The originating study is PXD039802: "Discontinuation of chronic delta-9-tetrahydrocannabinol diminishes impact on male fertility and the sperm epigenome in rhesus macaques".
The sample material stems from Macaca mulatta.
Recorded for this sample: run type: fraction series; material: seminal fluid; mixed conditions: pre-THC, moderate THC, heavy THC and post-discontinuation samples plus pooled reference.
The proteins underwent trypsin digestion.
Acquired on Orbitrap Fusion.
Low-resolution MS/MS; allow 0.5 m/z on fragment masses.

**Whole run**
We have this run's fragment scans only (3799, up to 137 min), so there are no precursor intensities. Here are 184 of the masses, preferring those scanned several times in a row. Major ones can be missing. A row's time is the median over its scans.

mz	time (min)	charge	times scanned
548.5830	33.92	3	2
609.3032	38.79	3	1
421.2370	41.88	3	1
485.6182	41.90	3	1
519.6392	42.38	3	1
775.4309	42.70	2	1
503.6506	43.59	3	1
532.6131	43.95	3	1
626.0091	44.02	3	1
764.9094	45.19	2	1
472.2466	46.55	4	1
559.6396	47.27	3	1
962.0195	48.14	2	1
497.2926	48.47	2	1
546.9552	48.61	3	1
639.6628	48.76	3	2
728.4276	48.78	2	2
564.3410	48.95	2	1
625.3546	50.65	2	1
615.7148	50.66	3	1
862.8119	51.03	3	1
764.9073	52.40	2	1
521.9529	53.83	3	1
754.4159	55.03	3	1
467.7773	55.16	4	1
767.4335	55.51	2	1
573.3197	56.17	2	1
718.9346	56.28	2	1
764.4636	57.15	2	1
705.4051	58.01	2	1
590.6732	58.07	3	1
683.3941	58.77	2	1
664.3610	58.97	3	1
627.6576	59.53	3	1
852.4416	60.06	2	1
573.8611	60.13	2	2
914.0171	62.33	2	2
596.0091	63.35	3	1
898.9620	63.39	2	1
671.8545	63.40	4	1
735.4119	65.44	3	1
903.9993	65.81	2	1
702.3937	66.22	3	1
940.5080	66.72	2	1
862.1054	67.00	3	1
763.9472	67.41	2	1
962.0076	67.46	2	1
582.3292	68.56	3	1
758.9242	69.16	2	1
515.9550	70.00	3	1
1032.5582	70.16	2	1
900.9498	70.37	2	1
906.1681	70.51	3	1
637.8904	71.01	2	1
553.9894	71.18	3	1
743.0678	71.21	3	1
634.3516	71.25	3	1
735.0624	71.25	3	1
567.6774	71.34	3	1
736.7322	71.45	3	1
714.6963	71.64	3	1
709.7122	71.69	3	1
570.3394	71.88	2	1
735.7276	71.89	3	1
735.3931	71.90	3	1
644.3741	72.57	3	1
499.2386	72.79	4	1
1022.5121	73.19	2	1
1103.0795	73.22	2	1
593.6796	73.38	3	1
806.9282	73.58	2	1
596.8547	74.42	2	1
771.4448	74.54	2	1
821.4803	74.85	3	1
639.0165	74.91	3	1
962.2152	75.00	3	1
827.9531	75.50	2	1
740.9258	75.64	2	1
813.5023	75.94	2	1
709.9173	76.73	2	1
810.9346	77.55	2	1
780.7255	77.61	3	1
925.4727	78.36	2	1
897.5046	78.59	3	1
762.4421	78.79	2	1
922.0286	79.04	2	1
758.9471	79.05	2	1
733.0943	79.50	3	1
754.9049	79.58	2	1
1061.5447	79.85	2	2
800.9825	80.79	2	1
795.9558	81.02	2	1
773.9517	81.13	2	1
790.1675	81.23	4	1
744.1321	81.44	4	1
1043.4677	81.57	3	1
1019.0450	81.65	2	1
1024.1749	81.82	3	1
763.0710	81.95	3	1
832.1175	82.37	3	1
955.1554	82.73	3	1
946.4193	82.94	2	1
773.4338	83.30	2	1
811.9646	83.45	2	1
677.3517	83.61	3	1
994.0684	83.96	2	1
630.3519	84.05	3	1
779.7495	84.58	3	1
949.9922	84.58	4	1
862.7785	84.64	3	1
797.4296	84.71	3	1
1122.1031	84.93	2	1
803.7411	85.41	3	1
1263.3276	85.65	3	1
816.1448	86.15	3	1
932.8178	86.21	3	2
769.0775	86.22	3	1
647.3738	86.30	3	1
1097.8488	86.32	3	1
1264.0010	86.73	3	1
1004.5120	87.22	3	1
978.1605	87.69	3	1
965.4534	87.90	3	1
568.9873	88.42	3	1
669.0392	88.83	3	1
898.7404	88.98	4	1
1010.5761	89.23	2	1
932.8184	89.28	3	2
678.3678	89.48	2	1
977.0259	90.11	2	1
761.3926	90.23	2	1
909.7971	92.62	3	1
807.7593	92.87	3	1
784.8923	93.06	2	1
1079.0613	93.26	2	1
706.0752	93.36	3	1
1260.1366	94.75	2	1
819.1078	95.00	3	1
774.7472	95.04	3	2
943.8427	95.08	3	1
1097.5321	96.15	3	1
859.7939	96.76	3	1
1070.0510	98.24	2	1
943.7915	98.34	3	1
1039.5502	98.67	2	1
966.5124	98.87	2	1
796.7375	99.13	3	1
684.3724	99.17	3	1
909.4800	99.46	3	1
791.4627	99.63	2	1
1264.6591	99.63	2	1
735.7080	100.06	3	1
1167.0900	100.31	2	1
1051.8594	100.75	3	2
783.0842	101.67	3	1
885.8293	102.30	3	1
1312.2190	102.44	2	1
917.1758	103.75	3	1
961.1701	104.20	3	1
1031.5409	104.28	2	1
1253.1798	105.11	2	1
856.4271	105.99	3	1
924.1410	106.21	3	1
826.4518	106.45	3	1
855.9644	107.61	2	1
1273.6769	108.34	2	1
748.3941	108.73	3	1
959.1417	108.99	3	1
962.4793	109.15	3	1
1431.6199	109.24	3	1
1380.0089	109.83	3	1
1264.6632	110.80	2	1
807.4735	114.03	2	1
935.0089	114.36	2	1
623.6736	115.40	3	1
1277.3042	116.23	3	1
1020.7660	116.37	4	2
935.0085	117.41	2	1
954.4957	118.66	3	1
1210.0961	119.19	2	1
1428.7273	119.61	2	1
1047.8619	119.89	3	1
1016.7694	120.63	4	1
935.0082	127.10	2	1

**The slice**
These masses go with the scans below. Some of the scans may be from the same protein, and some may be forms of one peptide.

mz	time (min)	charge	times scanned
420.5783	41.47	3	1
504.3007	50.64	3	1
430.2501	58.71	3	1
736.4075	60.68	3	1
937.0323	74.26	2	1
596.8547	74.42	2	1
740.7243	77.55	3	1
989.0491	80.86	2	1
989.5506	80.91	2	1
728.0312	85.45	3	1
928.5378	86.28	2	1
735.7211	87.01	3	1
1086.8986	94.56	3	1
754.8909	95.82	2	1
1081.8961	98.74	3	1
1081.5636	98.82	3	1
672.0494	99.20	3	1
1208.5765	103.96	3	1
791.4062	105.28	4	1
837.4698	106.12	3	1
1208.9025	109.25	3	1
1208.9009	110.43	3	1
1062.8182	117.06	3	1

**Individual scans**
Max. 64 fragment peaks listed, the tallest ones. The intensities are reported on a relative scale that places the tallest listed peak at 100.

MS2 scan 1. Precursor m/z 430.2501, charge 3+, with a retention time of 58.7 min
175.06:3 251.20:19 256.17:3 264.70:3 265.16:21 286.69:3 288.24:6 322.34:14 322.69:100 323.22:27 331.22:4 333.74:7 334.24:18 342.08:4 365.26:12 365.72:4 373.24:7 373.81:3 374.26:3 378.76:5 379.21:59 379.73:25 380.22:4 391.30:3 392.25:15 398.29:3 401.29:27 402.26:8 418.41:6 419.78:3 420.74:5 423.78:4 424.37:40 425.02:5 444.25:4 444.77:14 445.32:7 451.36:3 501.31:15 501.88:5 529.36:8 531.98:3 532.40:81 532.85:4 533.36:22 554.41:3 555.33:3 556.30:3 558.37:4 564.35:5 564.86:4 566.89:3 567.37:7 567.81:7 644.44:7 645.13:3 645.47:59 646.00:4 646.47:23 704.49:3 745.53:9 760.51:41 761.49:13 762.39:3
Ion assignments: {"288.24": "y2 +LR", "401.29": "y3 +L", "532.40": "y4 +M", "645.47": "y5 +L", "760.51": "y6 +D", "392.25": "b1 +[TMTpro]-S", "529.36": "b2 +H", "265.16": "b2++", "644.44": "b3 +D", "322.69": "b3++", "379.21": "b4++ +L", "444.77": "b5++ +M", "501.31": "b6++ or a2", "424.37": "precursor-H2O+++", "402.26": "y3 iso1", "761.49": "y6 iso1"}
Rank 1: [TMTpro]-SHDLMLLR (confidence 99%)

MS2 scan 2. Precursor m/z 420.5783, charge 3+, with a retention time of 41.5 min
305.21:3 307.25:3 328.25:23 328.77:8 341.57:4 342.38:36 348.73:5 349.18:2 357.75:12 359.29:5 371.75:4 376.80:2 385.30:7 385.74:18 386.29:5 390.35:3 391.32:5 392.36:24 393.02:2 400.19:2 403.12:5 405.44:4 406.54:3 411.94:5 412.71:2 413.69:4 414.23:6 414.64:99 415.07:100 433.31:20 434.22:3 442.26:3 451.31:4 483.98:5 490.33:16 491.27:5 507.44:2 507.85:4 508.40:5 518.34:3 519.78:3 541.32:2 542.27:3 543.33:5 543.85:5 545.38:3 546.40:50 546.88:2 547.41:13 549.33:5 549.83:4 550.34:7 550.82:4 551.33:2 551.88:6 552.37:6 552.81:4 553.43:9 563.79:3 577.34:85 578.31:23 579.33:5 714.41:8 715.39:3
Ion assignments: {"359.29": "y3 +IAR", "490.33": "y4 +M", "577.34": "y5 +S", "714.41": "y6 +H", "357.75": "y6++", "433.31": "b1 +[TMTpro]-Q", "546.40": "b2 +I", "342.38": "b3++ +H", "385.74": "b4++ +S", "518.34": "a2", "434.22": "b1 iso1", "491.27": "y4 iso1", "578.31": "y5 iso1", "715.39": "y6 iso1"}
Rank 1: [TMTpro]-QIHSMIAR (confidence 99%)

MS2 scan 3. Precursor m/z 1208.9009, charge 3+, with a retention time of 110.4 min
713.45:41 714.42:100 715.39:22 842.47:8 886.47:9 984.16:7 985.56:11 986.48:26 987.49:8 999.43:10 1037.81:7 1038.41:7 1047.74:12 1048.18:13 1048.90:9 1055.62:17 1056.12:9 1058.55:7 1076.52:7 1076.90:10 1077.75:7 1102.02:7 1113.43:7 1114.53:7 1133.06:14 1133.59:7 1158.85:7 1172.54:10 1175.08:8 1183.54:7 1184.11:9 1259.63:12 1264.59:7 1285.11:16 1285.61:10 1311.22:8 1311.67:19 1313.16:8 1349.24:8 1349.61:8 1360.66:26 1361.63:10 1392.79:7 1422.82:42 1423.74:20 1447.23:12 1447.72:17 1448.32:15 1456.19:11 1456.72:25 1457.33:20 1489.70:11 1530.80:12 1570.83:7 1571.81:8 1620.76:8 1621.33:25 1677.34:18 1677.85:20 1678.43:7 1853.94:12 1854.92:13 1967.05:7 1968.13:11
Ion assignments: {"713.45": "y6", "842.47": "y7 +Q[Deamidated]", "986.48": "y9 +GS", "1172.54": "y10 +W", "1259.63": "y11 +S", "1360.66": "y12 +T", "1530.80": "y14 +GI", "886.47": "y16++ +LQ", "1102.02": "y20++", "1285.11": "y24++", "999.43": "b7", "1113.43": "b9 +GG", "1422.82": "b12 +PLV", "1967.05": "b17", "984.16": "b17++", "1048.18": "b18++ +Q", "1076.90": "b19++ +G", "1133.06": "b20++ +I", "1183.54": "b21++ +T", "1620.76": "b29++", "1677.34": "b30++ +L", "1038.41": "b8-H2O", "1311.22": "b23-H2O++", "1447.72": "b26-H2O++", "1456.72": "b26++ or y13-NH3", "1853.94": "b16 or y17-NH3", "987.49": "y9 iso1", "1361.63": "y12 iso1", "1423.74": "b12 iso1"}
Rank 1: [TMTpro]-STC[Carbamidomethyl]SGDSGGPLVC[Carbamidomethyl]DGVLQGITSWGSQ[Deamidated]PC[Carbamidomethyl]ALPR (confidence 85%)

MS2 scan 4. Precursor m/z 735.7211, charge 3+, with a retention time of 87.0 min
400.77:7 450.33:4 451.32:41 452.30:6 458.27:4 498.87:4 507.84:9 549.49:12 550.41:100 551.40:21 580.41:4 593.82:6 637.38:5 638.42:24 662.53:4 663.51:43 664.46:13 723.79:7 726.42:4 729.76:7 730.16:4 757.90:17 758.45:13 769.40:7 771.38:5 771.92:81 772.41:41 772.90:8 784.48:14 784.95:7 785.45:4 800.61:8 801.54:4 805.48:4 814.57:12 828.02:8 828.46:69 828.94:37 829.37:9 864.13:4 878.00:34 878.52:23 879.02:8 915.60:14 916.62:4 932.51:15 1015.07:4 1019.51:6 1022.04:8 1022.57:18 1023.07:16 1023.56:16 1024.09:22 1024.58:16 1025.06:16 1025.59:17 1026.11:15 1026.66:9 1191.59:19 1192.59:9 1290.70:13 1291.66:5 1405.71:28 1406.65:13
Ion assignments: {"451.32": "y1 +K[TMTpro]", "550.41": "y2 +V", "663.51": "y3 +L", "800.61": "y4 +H", "400.77": "y4++", "915.60": "y5 +N[Deamidated]", "507.84": "y6++ +V", "593.82": "y8++ +GD", "784.48": "y11++ +MYS", "638.42": "b3 +[TMTpro]-AFD", "769.40": "b4 +M", "932.51": "b5 +Y", "1019.51": "b6 +S", "1191.59": "b8 +GD", "1290.70": "b9 +V", "1405.71": "b10 +N[Deamidated]", "771.92": "b11++ +H", "828.46": "b12++ +L", "878.00": "b13++ +V", "729.76": "precursor-H2O+++", "452.30": "y1 iso1", "551.40": "y2 iso1", "664.46": "y3 iso1", "801.54": "y4 iso1", "916.62": "y5 iso1", "1192.59": "b8 iso1", "1291.66": "b9 iso1", "1406.65": "b10 iso1"}
Rank 1: [TMTpro]-AFDMYSGDVN[Deamidated]HLVK[TMTpro] (confidence 98%)

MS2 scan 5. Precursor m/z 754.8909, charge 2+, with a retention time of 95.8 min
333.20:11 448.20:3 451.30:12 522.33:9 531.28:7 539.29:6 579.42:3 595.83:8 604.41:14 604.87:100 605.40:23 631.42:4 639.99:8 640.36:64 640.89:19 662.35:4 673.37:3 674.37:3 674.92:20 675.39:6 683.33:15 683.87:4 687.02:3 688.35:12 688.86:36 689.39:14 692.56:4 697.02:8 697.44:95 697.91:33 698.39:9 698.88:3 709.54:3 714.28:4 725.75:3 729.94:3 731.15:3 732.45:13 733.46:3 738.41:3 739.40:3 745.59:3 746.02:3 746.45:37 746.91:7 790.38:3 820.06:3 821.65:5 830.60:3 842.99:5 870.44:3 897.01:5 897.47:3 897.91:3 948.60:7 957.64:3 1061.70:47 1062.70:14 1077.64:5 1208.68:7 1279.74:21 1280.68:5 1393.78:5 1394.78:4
Ion assignments: {"448.20": "y4", "662.35": "y6 +TI", "604.41": "b2 +[TMTpro]-WI", "732.45": "b3 +Q", "948.60": "b5 +DT", "1061.70": "b6 +I", "1208.68": "b7 +M[Oxidation]", "1279.74": "b8 +A", "1393.78": "b9 +N", "830.60": "b4-NH3", "746.02": "precursor-H2O++", "733.46": "b3 iso1", "1062.70": "b6 iso1", "1280.68": "b8 iso1", "1394.78": "b9 iso1"}
Rank 1: [TMTpro]-WIQDTIM[Oxidation]ANP (confidence 99%)

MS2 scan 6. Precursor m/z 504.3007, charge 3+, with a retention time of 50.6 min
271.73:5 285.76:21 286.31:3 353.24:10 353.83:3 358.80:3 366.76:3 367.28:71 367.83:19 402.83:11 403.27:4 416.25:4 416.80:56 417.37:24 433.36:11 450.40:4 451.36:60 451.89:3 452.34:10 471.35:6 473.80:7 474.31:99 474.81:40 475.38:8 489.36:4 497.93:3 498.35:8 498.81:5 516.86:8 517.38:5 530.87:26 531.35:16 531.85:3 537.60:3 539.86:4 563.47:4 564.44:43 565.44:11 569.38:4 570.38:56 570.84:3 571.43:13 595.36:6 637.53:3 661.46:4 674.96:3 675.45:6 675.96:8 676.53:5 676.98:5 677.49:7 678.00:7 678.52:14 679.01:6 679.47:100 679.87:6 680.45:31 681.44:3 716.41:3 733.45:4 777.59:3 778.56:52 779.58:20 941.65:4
Ion assignments: {"451.36": "y1 +K[TMTpro]", "564.44": "y2 +L", "679.47": "y3 +D", "778.56": "y4 +V", "941.65": "y5 +Y", "471.35": "y5++", "539.86": "y6++ +H", "433.36": "b1 +[TMTpro]-Q", "570.38": "b2 +H", "285.76": "b2++", "733.45": "b3 +Y", "367.28": "b3++", "416.80": "b4++ +V", "474.31": "b5++ +D", "661.46": "y3-H2O", "716.41": "b3-NH3", "530.87": "b6++ or y6-H2O++", "498.35": "precursor-H2O+++", "565.44": "y2 iso1", "779.58": "y4 iso1"}
Rank 1: [TMTpro]-QHYVDLK[TMTpro] (confidence 99%)

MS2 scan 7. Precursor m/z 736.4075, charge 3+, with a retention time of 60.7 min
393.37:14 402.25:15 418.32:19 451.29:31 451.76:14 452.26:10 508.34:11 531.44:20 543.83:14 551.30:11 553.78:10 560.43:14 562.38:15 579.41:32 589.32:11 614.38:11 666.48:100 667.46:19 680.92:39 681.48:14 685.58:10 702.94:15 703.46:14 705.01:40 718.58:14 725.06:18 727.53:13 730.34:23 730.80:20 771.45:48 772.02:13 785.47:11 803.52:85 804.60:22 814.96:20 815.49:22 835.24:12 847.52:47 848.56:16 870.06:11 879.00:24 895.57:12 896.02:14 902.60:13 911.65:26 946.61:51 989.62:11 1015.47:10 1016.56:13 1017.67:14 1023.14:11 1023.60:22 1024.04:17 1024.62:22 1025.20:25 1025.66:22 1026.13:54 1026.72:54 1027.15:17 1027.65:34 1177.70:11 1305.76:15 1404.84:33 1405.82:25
Ion assignments: {"451.29": "y1 +K[TMTpro]", "579.41": "y2 +Q", "666.48": "y3 +S", "803.52": "y4 +H", "402.25": "y4++", "902.60": "y5 +V", "551.30": "y7++ +AQ", "680.92": "y9++ +VC[Carbamidomethyl]", "895.57": "y13++", "418.32": "b1 +[TMTpro]-I", "531.44": "b2 +I", "847.52": "b5 +SND", "946.61": "b6 +V", "1177.70": "b8 +C[Carbamidomethyl]A", "589.32": "b8++", "1305.76": "b9 +Q", "1404.84": "b10 +V", "702.94": "b10++", "771.45": "b11++ +H", "814.96": "b12++ +S", "879.00": "b13++ +Q", "562.38": "y2-NH3", "785.47": "y4-H2O", "870.06": "b13-H2O++", "553.78": "b7++ or y12-H2O+++", "730.80": "precursor-H2O+++", "667.46": "y3 iso1", "804.60": "y4 iso1", "848.56": "b5 iso1", "1405.82": "b10 iso1"}
Rank 1: [TMTpro]-IISNDVC[Carbamidomethyl]AQVHSQK[TMTpro] (confidence 99%)

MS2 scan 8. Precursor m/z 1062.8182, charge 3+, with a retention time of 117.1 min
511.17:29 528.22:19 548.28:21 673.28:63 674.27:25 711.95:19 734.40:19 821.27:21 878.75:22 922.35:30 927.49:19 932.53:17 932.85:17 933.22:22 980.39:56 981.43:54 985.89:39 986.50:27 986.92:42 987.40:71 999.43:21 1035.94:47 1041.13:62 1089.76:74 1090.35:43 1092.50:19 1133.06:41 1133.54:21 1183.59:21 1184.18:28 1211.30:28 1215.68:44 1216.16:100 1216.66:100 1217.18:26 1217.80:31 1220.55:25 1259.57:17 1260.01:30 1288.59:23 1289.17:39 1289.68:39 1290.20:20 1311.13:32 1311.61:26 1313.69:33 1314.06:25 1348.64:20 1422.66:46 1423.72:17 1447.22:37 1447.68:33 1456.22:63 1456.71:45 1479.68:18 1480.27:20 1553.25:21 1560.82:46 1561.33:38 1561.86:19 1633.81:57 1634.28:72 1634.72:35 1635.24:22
Against scan 3, the neutral mass is about 438.25 Da lighter. Recurring here: scan 3's b7, b12, b20++ and b21++. Shifted by that mass: that scan's y9 to 548.28 (y5 here), y10 to 734.40 (y6 here), y11 to 821.27 (y7 here), y12 to 922.35 (y8 here), y14 to 1092.50 (y10 here).
Ion assignments: {"548.28": "y5", "734.40": "y6 +W", "821.27": "y7 +S", "922.35": "y8 +T", "1092.50": "y10 +GI", "1220.55": "y11 +Q", "999.43": "b7", "1422.66": "b12", "927.49": "b16++", "1133.06": "b20++", "1183.59": "b21++ +T", "1348.64": "b24++ +SWG", "1456.22": "b26++ +SQ", "1311.13": "b23-H2O++", "1447.22": "b26-H2O++", "1423.72": "b12 iso1"}
Rank 1: [TMTpro]-STC[Carbamidomethyl]SGDSGGPLVC[Carbamidomethyl]DGVLQGITSWGSQPC[Carbamidomethyl] (confidence 90%)

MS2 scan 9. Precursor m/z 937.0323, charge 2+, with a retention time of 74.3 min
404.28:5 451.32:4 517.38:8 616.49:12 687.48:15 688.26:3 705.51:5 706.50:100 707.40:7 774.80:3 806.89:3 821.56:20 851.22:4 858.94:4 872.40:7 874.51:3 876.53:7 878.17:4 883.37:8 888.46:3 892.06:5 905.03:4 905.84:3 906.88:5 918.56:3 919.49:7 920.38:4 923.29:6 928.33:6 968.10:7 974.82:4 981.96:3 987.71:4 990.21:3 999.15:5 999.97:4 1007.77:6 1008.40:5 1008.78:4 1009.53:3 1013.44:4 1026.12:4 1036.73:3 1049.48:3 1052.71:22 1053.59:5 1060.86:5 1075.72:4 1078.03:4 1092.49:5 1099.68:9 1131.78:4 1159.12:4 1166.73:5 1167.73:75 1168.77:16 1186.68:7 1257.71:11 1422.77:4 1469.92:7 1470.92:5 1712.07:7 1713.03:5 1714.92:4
Ion assignments: {"451.32": "y1 +K[TMTpro]", "706.50": "y4 +PGT", "821.56": "y5 +D", "1099.68": "y7 +YD", "1186.68": "y8 +S", "1257.71": "y9 +A", "1469.92": "y11 +LV", "404.28": "b1 +[TMTpro]-V", "517.38": "b2 +L", "616.49": "b3 +V", "687.48": "b4 +A", "1052.71": "b7 +SYD", "1167.73": "b8 +D", "1422.77": "b11 +PGT", "918.56": "y6-H2O", "707.40": "y4 iso1", "1053.59": "b7 iso1", "1168.77": "b8 iso1", "1470.92": "y11 iso1"}
Rank 1: [TMTpro]-VLVASYDDPGTK[TMTpro] (confidence 99%)

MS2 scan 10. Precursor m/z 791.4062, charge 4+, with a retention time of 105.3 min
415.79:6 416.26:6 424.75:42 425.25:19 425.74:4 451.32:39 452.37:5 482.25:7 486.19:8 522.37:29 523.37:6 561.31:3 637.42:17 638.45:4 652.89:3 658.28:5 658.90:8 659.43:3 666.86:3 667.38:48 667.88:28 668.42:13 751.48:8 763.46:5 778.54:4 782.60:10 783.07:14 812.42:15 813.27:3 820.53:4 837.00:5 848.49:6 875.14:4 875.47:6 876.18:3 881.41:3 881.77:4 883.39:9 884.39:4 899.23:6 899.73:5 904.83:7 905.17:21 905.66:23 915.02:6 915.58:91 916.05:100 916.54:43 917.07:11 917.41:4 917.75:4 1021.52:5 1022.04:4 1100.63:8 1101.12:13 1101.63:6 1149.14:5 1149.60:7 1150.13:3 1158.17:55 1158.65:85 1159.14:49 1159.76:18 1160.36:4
Ion assignments: {"451.32": "y1 +K[TMTpro]", "522.37": "y2 +A", "637.42": "y3 +D", "751.48": "y4 +N", "848.49": "y5 +P", "424.75": "y5++", "482.25": "y6++ +D", "667.38": "y10++", "820.53": "b4", "915.58": "b13++", "1021.52": "b15++ +PD", "1100.63": "b17++ +GT", "1158.17": "b18++ +D", "452.37": "y1 iso1", "523.37": "y2 iso1", "638.45": "y3 iso1"}
Rank 1: [TMTpro]-WLSEPMFVDAHVIPDGTDPNDAK[TMTpro] (confidence 90%)

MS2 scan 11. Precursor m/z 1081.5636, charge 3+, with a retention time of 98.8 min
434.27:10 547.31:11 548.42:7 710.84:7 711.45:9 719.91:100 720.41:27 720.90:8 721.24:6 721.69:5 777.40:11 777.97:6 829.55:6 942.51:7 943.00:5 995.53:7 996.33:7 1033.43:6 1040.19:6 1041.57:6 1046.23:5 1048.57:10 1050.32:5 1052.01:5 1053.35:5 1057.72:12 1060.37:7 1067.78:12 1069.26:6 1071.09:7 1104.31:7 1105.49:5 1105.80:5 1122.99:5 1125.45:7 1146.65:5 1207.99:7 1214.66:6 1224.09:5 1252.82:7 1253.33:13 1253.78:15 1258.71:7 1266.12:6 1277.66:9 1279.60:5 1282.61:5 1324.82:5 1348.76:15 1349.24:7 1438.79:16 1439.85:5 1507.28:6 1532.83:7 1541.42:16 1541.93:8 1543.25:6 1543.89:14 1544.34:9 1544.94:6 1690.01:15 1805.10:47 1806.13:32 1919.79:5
Ion assignments: {"1438.79": "y10", "719.91": "y10++", "777.40": "y11++ +D", "995.53": "y15++", "1348.76": "y23++", "434.27": "b1 +[TMTpro]-E", "547.31": "b2 +I", "829.55": "b6", "1041.57": "b8 +LV", "1253.78": "b10 +LV", "1324.82": "b11 +A", "1690.01": "b14 +SYD", "1805.10": "b15 +D", "1439.85": "y10 iso1", "1806.13": "b15 iso1"}
Rank 1: [TMTpro]-EIPGGALVLVASYDDPGTK[TMTpro]MNDESR (confidence 90%)

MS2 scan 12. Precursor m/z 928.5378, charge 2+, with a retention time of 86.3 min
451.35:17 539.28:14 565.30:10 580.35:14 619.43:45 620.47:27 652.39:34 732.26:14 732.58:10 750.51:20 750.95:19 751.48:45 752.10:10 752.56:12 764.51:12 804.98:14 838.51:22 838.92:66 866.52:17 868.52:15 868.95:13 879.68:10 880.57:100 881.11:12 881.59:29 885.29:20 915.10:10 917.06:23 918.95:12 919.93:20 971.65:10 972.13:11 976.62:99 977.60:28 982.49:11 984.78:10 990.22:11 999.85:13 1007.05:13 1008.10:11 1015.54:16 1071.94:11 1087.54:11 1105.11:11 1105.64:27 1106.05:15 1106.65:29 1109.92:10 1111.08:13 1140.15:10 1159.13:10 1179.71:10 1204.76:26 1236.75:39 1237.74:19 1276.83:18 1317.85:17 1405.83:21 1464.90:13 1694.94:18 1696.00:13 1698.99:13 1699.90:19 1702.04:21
Ion assignments: {"451.35": "y1 +K[TMTpro]", "580.35": "y2 +E", "750.51": "y4 +GI", "879.68": "y5 +E", "976.62": "y6 +P", "1105.64": "y7 +E", "1204.76": "y8 +V", "1317.85": "y9 +L", "1464.90": "y10 +F", "539.28": "b2 +[TMTpro]-SF", "652.39": "b3 +L", "751.48": "b4 +V", "880.57": "b5 +E", "1106.65": "b7 +PE", "1276.83": "b9 +GI", "1405.83": "b10 +E"}
Rank 1: [TMTpro]-SFLVEPEGIEK[TMTpro] (confidence 99%)

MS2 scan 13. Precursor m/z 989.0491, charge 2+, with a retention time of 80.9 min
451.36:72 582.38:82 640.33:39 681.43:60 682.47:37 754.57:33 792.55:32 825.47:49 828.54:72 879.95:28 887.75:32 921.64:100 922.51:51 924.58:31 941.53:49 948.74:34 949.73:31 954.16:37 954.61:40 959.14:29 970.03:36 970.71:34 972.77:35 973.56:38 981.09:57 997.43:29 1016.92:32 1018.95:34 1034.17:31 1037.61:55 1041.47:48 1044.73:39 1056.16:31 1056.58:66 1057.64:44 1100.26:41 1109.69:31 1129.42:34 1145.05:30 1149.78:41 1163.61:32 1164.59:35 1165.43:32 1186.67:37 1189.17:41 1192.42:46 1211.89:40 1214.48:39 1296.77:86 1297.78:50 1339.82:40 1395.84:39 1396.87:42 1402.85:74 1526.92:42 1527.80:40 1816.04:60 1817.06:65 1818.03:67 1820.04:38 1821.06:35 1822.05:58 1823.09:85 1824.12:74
Ion assignments: {"451.36": "y1 +K[TMTpro]", "792.55": "y4 +NVQ", "921.64": "y5 +E", "1149.78": "y7 +ID", "1296.77": "y8 +F", "1395.84": "y9 +V", "582.38": "b2 +[TMTpro]-NY", "681.43": "b3 +V", "828.54": "b4 +F", "941.53": "b5 +I", "1056.58": "b6 +D", "1526.92": "b10", "922.51": "y5 iso1", "1057.64": "b6 iso1", "1297.78": "y8 iso1", "1396.87": "y9 iso1", "1527.80": "b10 iso1"}
Rank 1: [TMTpro]-NYVFIDENVQK[TMTpro] (confidence 99%)

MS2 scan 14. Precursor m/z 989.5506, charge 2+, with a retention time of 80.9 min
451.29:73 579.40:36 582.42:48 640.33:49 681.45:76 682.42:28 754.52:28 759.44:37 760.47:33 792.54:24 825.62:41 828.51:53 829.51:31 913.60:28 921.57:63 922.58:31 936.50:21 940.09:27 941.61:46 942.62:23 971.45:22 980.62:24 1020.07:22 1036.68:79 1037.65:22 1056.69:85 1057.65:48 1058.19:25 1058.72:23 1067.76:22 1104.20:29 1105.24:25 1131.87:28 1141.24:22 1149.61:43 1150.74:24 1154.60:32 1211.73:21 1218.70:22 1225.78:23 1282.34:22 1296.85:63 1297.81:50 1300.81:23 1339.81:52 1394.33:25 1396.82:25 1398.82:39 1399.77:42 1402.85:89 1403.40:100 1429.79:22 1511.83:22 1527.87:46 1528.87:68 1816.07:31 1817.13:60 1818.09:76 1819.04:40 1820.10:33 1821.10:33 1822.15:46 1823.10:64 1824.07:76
Ion assignments: {"451.29": "y1 +K[TMTpro]", "579.40": "y2 +Q", "792.54": "y4 +NV", "921.57": "y5 +E", "1036.68": "y6 +D", "1149.61": "y7 +I", "1296.85": "y8 +F", "582.42": "b2 +[TMTpro]-NY", "681.45": "b3 +V", "828.51": "b4 +F", "941.61": "b5 +I", "1056.69": "b6 +D", "1398.82": "b9 +ENV", "913.60": "a5", "682.42": "b3 iso1", "829.51": "b4 iso1", "922.58": "y5 iso1", "942.62": "b5 iso1", "1037.65": "y6 iso1", "1057.65": "b6 iso1", "1150.74": "y7 iso1", "1297.81": "y8 iso1", "1399.77": "b9 iso1"}
Rank 1: [TMTpro]-NYVFIDENVQK[TMTpro] as its M+1 isotope (confidence 95%)

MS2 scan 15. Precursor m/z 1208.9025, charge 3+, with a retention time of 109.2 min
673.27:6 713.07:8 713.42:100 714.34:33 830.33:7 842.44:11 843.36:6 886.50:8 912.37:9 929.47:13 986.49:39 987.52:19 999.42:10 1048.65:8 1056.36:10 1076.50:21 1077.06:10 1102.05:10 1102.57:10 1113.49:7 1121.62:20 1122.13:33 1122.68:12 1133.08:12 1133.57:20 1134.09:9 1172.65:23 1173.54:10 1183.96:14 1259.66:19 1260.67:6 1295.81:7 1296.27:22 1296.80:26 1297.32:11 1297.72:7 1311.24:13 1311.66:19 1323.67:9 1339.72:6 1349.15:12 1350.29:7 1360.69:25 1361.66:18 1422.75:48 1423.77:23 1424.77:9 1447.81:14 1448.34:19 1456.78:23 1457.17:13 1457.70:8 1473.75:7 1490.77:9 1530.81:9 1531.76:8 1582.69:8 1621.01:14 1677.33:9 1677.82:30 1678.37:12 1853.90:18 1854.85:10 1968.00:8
The same precursor as scan 3. The peaks in common include scan 3's y7, y9, y10, y11, y12, y14, y16++ and y20++.
Ion assignments: {"713.42": "y6", "842.44": "y7 +Q[Deamidated]", "929.47": "y8 +S", "986.49": "y9 +G", "1172.65": "y10 +W", "1259.66": "y11 +S", "1360.69": "y12 +T", "1473.75": "y13 +I", "1530.81": "y14 +G", "886.50": "y16++ +LQ", "1102.05": "y20++", "912.37": "b6", "999.42": "b7 +S", "1113.49": "b9 +GG", "1323.67": "b11 +PL", "1422.75": "b12 +V", "1582.69": "b13 +C[Carbamidomethyl]", "1853.90": "b16 +DGV", "1076.50": "b19++ +LQG", "1133.08": "b20++ +I", "1183.96": "b21++ +T", "1457.17": "b26++", "1621.01": "b29++ +PC[Carbamidomethyl]A", "1677.33": "b30++ +L", "1311.24": "b23-H2O++", "1339.72": "b24-H2O++", "1447.81": "b26-H2O++", "1295.81": "a11", "714.34": "y6 iso1", "843.36": "y7 iso1", "987.52": "y9 iso1", "1173.54": "y10 iso1", "1260.67": "y11 iso1", "1361.66": "y12 iso1", "1423.77": "b12 iso1", "1531.76": "y14 iso1", "1854.85": "b16 iso1"}
Rank 1: [TMTpro]-STC[Carbamidomethyl]SGDSGGPLVC[Carbamidomethyl]DGVLQGITSWGSQ[Deamidated]PC[Carbamidomethyl]ALPR (confidence 98%)

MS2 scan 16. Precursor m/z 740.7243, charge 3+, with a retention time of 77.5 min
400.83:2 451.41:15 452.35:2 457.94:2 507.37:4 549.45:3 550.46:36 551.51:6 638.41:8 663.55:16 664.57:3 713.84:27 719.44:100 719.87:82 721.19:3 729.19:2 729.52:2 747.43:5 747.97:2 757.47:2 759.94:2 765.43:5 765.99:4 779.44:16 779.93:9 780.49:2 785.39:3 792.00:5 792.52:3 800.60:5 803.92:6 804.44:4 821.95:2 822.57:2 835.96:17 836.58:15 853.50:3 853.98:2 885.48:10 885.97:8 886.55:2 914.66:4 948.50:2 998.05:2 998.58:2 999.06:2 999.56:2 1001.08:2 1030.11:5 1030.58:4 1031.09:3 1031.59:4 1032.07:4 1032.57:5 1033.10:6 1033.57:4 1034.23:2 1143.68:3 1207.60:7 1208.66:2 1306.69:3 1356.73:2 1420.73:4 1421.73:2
Compared with scan 4, the neutral mass is about 15.01 Da heavier. Shared peaks include that scan's b3, y1, y2, y3, y4, y4++ and y6++. Moved by the same mass, divided by the ion's charge: that scan's b10 to 1420.73, b11++ to 779.44, b12++ to 835.96, b13++ to 885.48, y11++ to 792.00.
Ion assignments: {"451.41": "y1 +K[TMTpro]", "550.46": "y2 +V", "663.55": "y3 +L", "800.60": "y4 +H", "400.83": "y4++", "914.66": "y5 +N", "457.94": "y5++", "507.37": "y6++ +V", "792.00": "y11++", "638.41": "b3 +[TMTpro]-AFD", "785.39": "b4 +M[Oxidation]", "948.50": "b5 +Y", "1207.60": "b8 +SGD", "1306.69": "b9 +V", "1420.73": "b10 +N", "779.44": "b11++ +H", "835.96": "b12++ +L", "885.48": "b13++ +V", "757.47": "a4", "452.35": "y1 iso1", "551.51": "y2 iso1", "664.57": "y3 iso1", "1208.66": "b8 iso1", "1421.73": "b10 iso1"}
Rank 1: [TMTpro]-AFDM[Oxidation]YSGDVNHLVK[TMTpro] (confidence 99%)

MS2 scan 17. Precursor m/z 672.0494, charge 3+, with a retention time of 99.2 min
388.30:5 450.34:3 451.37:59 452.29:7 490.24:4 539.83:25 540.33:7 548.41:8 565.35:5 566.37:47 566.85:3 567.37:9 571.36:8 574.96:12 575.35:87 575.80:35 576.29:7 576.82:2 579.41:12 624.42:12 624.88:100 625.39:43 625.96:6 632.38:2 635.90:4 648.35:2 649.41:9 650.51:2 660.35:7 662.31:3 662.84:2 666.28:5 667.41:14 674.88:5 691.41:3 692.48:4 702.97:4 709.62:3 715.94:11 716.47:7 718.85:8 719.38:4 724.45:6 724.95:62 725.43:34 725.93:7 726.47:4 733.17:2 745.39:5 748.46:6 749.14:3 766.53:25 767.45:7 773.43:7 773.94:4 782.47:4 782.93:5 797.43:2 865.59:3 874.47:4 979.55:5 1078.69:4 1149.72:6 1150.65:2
Ion assignments: {"451.37": "y1 +K[TMTpro]", "566.37": "y2 +D", "667.41": "y3 +T", "766.53": "y4 +V", "865.59": "y5 +V", "648.35": "y9++", "632.38": "b3 +[TMTpro]-VLD", "719.38": "b4 +S", "979.55": "b6 +EM", "1078.69": "b7 +V", "539.83": "b7++", "575.35": "b8++ +A", "624.88": "b9++ +V", "724.95": "b11++ +VT", "548.41": "y2-H2O", "649.41": "y3-H2O", "748.46": "y4-H2O", "715.94": "b11-H2O++", "452.29": "y1 iso1", "650.51": "y3-H2O iso1", "767.45": "y4 iso1"}
Rank 1: [TMTpro]-VLDSEMVAVVTDK[TMTpro] (confidence 99%)

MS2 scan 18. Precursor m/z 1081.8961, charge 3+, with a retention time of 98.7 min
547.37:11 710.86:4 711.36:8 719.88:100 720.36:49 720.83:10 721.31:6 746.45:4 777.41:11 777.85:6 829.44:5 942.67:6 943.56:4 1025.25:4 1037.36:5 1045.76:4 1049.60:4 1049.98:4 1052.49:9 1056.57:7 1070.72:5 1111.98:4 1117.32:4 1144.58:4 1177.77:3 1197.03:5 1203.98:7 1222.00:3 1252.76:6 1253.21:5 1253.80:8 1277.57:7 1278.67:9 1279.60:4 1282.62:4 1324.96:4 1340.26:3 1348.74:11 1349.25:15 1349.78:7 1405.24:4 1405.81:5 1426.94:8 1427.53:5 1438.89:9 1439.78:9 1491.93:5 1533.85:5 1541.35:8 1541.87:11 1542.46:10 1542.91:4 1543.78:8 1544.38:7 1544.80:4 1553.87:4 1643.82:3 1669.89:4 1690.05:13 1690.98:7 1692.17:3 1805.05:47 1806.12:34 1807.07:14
Relative to scan 11, the neutral mass is about 1.00 Da heavier. Recurring here: that scan's b2, b6, b10, b11, b14, b15, y10++ and y23++.
Ion assignments: {"1439.78": "y10", "720.36": "y10++", "1669.89": "y12 +DD", "1045.76": "y16++", "1349.25": "y23++", "1405.81": "y24++ +I", "547.37": "b2 +[TMTpro]-EI", "829.44": "b6", "1253.80": "b10", "1324.96": "b11 +A", "1690.05": "b14 +SYD", "1805.05": "b15 +D", "1427.53": "b22++", "1491.93": "b23++ +E", "1340.26": "y23-H2O++", "1690.98": "b14 iso1", "1806.12": "b15 iso1"}
Rank 1: [TMTpro]-EIPGGALVLVASYDDPGTK[TMTpro]MN[Deamidated]DESR (confidence 60%); or [TMTpro]-EIPGGALVLVASYDDPGTK[TMTpro]MNDESR as its M+1 isotope (confidence 15%)
The extra dalton could be deamidation or an isotope peak.

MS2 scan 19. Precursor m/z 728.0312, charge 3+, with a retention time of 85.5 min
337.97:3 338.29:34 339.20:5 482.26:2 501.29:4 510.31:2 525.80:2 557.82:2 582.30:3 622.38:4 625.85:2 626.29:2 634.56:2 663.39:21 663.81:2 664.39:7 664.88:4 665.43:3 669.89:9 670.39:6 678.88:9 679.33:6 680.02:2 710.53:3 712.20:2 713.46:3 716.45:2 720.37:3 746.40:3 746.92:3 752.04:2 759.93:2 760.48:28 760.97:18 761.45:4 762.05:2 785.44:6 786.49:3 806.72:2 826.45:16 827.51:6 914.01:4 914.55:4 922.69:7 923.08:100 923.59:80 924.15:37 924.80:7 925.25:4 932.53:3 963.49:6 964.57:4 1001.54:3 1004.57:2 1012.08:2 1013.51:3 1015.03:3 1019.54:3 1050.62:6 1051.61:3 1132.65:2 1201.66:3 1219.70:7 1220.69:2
Ion assignments: {"338.29": "y2 +YR", "663.39": "y5 +PLD", "826.45": "y6 +Y", "963.49": "y7 +H", "1050.62": "y8 +S", "525.80": "y8++", "582.30": "y9++ +L", "622.38": "b3 +[TMTpro]-TSE", "785.44": "b4 +Y", "932.53": "b5 +F", "1019.54": "b6 +S", "1132.65": "b7 +L", "1219.70": "b8 +S", "678.88": "b9++ +H", "760.48": "b10++ +Y", "923.08": "b13++ +PLD", "1004.57": "b14++ +Y", "1001.54": "b6-H2O", "1201.66": "b8-H2O", "669.89": "b9-H2O++", "786.49": "b4 iso1", "827.51": "y6 iso1", "964.57": "y7 iso1", "1051.61": "y8 iso1", "1220.69": "b8 iso1"}
Rank 1: [TMTpro]-TSEYFSLSHYPLDYR (confidence 99%)

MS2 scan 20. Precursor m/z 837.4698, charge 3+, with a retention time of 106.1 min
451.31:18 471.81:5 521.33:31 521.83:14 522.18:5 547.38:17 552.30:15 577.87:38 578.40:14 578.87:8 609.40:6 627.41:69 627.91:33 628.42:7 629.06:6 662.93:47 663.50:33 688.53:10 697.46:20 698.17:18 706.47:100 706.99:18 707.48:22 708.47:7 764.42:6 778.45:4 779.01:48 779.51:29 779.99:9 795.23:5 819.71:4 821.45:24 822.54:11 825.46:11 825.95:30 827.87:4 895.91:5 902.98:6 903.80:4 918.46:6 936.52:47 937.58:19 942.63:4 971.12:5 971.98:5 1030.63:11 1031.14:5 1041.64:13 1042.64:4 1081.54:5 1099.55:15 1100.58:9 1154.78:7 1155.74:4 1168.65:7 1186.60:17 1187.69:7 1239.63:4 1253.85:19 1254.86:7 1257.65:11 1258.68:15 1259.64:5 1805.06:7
Against scan 9, the neutral mass is about 637.34 Da heavier. Recurring here: that scan's y1, y4, y5, y7, y8 and y9. Moved by the same mass: scan 9's b1 to 1041.64 (b8 here), b2 to 1154.78 (b9 here), b3 to 1253.85 (b10 here), b8 to 1805.06 (b15 here).
Ion assignments: {"451.31": "y1 +K[TMTpro]", "552.30": "y2 +T", "609.40": "y3 +G", "706.47": "y4 +P", "821.45": "y5 +D", "936.52": "y6 +D", "1099.55": "y7 +Y", "1186.60": "y8 +S", "1257.65": "y9 +A", "547.38": "b2 +[TMTpro]-EI", "471.81": "b7++", "1041.64": "b8 +V", "521.33": "b8++", "1154.78": "b9 +L", "577.87": "b9++", "1253.85": "b10 +V", "627.41": "b10++", "662.93": "b11++ +A", "1805.06": "b15", "902.98": "b15++", "688.53": "y4-H2O", "918.46": "y6-H2O", "1081.54": "y7-H2O", "1168.65": "y8-H2O", "1239.63": "y9-H2O", "697.46": "b12-H2O++", "779.01": "b13-H2O++", "971.12": "b17-H2O++", "822.54": "y5 iso1", "937.58": "y6 iso1", "1042.64": "b8 iso1", "1100.58": "y7 iso1", "1155.74": "b9 iso1", "1187.69": "y8 iso1", "1254.86": "b10 iso1"}
Rank 1: [TMTpro]-EIPGGALVLVASYDDPGTK[TMTpro] (confidence 99%)

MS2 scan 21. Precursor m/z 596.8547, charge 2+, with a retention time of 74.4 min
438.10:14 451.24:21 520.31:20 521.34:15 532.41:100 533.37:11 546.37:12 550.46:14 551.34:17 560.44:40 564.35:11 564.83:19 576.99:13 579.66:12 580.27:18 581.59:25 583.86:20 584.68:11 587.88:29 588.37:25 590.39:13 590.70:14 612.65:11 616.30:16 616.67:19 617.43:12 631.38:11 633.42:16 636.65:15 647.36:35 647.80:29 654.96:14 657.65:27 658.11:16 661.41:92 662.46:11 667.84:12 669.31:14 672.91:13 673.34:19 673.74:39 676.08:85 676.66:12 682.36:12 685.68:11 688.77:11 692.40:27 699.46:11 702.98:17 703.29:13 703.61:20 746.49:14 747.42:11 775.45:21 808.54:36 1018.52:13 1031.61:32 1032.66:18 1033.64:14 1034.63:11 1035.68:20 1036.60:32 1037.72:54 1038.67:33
Ion assignments: {"532.41": "y4", "647.36": "y5 +D", "546.37": "b2 +[TMTpro]-QI", "661.41": "b3 +D", "808.54": "b4 +F", "633.42": "a3", "587.88": "precursor-H2O++", "533.37": "y4 iso1", "662.46": "b3 iso1"}
Rank 1: [TMTpro]-QIDFPLR (confidence 50%)

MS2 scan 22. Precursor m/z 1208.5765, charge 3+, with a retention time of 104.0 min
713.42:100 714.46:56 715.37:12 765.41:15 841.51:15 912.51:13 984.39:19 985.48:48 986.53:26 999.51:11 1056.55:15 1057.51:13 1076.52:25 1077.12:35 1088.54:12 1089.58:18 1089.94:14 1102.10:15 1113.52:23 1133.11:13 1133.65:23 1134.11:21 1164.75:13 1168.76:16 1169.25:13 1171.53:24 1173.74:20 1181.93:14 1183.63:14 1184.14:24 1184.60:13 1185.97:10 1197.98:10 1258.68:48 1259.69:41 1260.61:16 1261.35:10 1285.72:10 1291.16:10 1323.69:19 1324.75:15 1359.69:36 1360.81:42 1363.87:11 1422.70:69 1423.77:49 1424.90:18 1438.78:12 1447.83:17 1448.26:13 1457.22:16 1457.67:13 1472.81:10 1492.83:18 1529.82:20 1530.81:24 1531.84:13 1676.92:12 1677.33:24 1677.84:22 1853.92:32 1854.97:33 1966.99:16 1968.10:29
Against scan 3, this peptide measures about 0.97 Da lighter. Recurring here: scan 3's b9, b12, b17, b19++, b20++, b21++, b30++ and y6.
Ion assignments: {"713.42": "y6", "841.51": "y7 +Q", "985.48": "y9 +GS", "1171.53": "y10 +W", "1258.68": "y11 +S", "1359.69": "y12 +T", "1472.81": "y13 +I", "1529.82": "y14 +G", "765.41": "y14++", "912.51": "b6", "999.51": "b7 +S", "1056.55": "b8 +G", "1113.52": "b9 +G", "1323.69": "b11 +PL", "1422.70": "b12 +V", "1853.92": "b16", "1966.99": "b17 +L", "1076.52": "b19++ +QG", "1133.11": "b20++ +I", "1183.63": "b21++ +T", "1676.92": "b30++", "714.46": "y6 iso1", "986.53": "y9 iso1", "1057.51": "b8 iso1", "1259.69": "y11 iso1", "1324.75": "b11 iso1", "1423.77": "b12 iso1", "1854.97": "b16 iso1"}
Rank 1: [TMTpro]-STC[Carbamidomethyl]SGDSGGPLVC[Carbamidomethyl]DGVLQGITSWGSQPC[Carbamidomethyl]ALPR (confidence 99%)

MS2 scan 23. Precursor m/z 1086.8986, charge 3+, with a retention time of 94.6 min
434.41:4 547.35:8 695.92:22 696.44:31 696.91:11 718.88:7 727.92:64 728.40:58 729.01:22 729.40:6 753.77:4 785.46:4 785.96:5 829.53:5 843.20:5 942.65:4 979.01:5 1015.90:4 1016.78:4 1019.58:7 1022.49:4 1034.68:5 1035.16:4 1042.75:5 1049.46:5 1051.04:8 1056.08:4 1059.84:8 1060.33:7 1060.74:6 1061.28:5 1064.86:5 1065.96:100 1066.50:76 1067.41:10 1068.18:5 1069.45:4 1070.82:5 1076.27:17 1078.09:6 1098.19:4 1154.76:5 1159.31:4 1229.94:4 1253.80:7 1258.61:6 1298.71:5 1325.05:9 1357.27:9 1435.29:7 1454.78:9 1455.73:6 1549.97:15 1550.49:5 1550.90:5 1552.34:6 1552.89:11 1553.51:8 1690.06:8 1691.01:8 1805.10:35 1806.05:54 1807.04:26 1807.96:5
Against scan 11, the neutral mass is about 16.01 Da heavier. Recurring here: that scan's b1, b2, b6, b10, b11, b14 and b15. Moved by the same mass, divided by the ion's charge: scan 11's y10 to 1454.78, y10++ to 727.92, y11++ to 785.46.
Ion assignments: {"1454.78": "y10", "727.92": "y10++", "785.46": "y11++ +D", "843.20": "y12++ +D", "1159.31": "y18++", "434.41": "b1 +[TMTpro]-E", "547.35": "b2 +I", "829.53": "b6", "1154.76": "b9 +LVL", "1253.80": "b10 +V", "1325.05": "b11 +A", "1690.06": "b14 +SYD", "1805.10": "b15 +D", "1552.89": "y11-NH3", "1455.73": "y10 iso1", "1691.01": "b14 iso1"}
Rank 1: [TMTpro]-EIPGGALVLVASYDDPGTK[TMTpro]M[Oxidation]NDESR (confidence 90%)

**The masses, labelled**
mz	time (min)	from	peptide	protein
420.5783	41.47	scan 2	[TMTpro]-QIHSMIAR	SEMA3C
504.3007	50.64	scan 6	[TMTpro]-QHYVDLK[TMTpro]	NME2
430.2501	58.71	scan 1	[TMTpro]-SHDLMLLR	KLK3
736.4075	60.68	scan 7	[TMTpro]-IISNDVC[Carbamidomethyl]AQVHSQK[TMTpro]	KLK3
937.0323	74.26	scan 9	[TMTpro]-VLVASYDDPGTK[TMTpro]	FAM3D
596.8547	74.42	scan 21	[TMTpro]-QIDFPLR (uncertain)	-
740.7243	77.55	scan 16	[TMTpro]-AFDM[Oxidation]YSGDVNHLVK[TMTpro]	FAM3D
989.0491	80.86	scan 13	[TMTpro]-NYVFIDENVQK[TMTpro]	Ovostatin homolog 2-like (F6TLI5)
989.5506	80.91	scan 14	[TMTpro]-NYVFIDENVQK[TMTpro] as its M+1 isotope	Ovostatin homolog 2-like (F6TLI5)
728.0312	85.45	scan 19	[TMTpro]-TSEYFSLSHYPLDYR	SEMA3C
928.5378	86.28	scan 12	[TMTpro]-SFLVEPEGIEK[TMTpro]	Ovostatin homolog 2-like (F6TLI5)
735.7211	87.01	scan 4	[TMTpro]-AFDMYSGDVN[Deamidated]HLVK[TMTpro]	FAM3D
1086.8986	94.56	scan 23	[TMTpro]-EIPGGALVLVASYDDPGTK[TMTpro]M[Oxidation]NDESR	FAM3D
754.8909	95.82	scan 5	[TMTpro]-WIQDTIM[Oxidation]ANP	KLK3
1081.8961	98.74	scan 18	[TMTpro]-EIPGGALVLVASYDDPGTK[TMTpro]MN[Deamidated]DESR (uncertain)	FAM3D, if the peptide is right
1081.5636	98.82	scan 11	[TMTpro]-EIPGGALVLVASYDDPGTK[TMTpro]MNDESR	FAM3D
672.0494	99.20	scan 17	[TMTpro]-VLDSEMVAVVTDK[TMTpro]	SEMA3C
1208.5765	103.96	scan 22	[TMTpro]-STC[Carbamidomethyl]SGDSGGPLVC[Carbamidomethyl]DGVLQGITSWGSQPC[Carbamidomethyl]ALPR	KLK3
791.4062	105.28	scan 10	[TMTpro]-WLSEPMFVDAHVIPDGTDPNDAK[TMTpro]	SEMA3C
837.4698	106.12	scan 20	[TMTpro]-EIPGGALVLVASYDDPGTK[TMTpro]	FAM3D
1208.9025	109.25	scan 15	[TMTpro]-STC[Carbamidomethyl]SGDSGGPLVC[Carbamidomethyl]DGVLQGITSWGSQ[Deamidated]PC[Carbamidomethyl]ALPR	KLK3
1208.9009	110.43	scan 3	[TMTpro]-STC[Carbamidomethyl]SGDSGGPLVC[Carbamidomethyl]DGVLQGITSWGSQ[Deamidated]PC[Carbamidomethyl]ALPR	KLK3
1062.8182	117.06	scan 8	[TMTpro]-STC[Carbamidomethyl]SGDSGGPLVC[Carbamidomethyl]DGVLQGITSWGSQPC[Carbamidomethyl]	KLK3

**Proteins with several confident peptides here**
- Scans 1, 3, 5, 7, 8, 15 and 22: 5 peptides of Prostate-specific antigen (KLK3, P33619). These scans cover residues 118-125, 178-191, 207-238 and 252-261 of its 261 residues.
- Scans 2, 10, 17 and 19: 4 peptides of Semaphorin-3C (SEMA3C, F7HNG1). These scans cover residues 41-55, 217-239, 257-264 and 661-673 of its 751 residues.
- Scans 4, 9, 11, 16, 20 and 23: 4 peptides of FAM3 metabolism regulating signaling molecule D (FAM3D, A0A5F7ZB60). These scans cover residues 122-135 and 139-163 of its 228 residues. Scan 18 may belong here too.
- Scans 12, 13 and 14: 2 peptides of Ovostatin homolog 2-like (LOC722305, F6TLI5). These scans cover residues 849-859 and 998-1008 of its 1392 residues.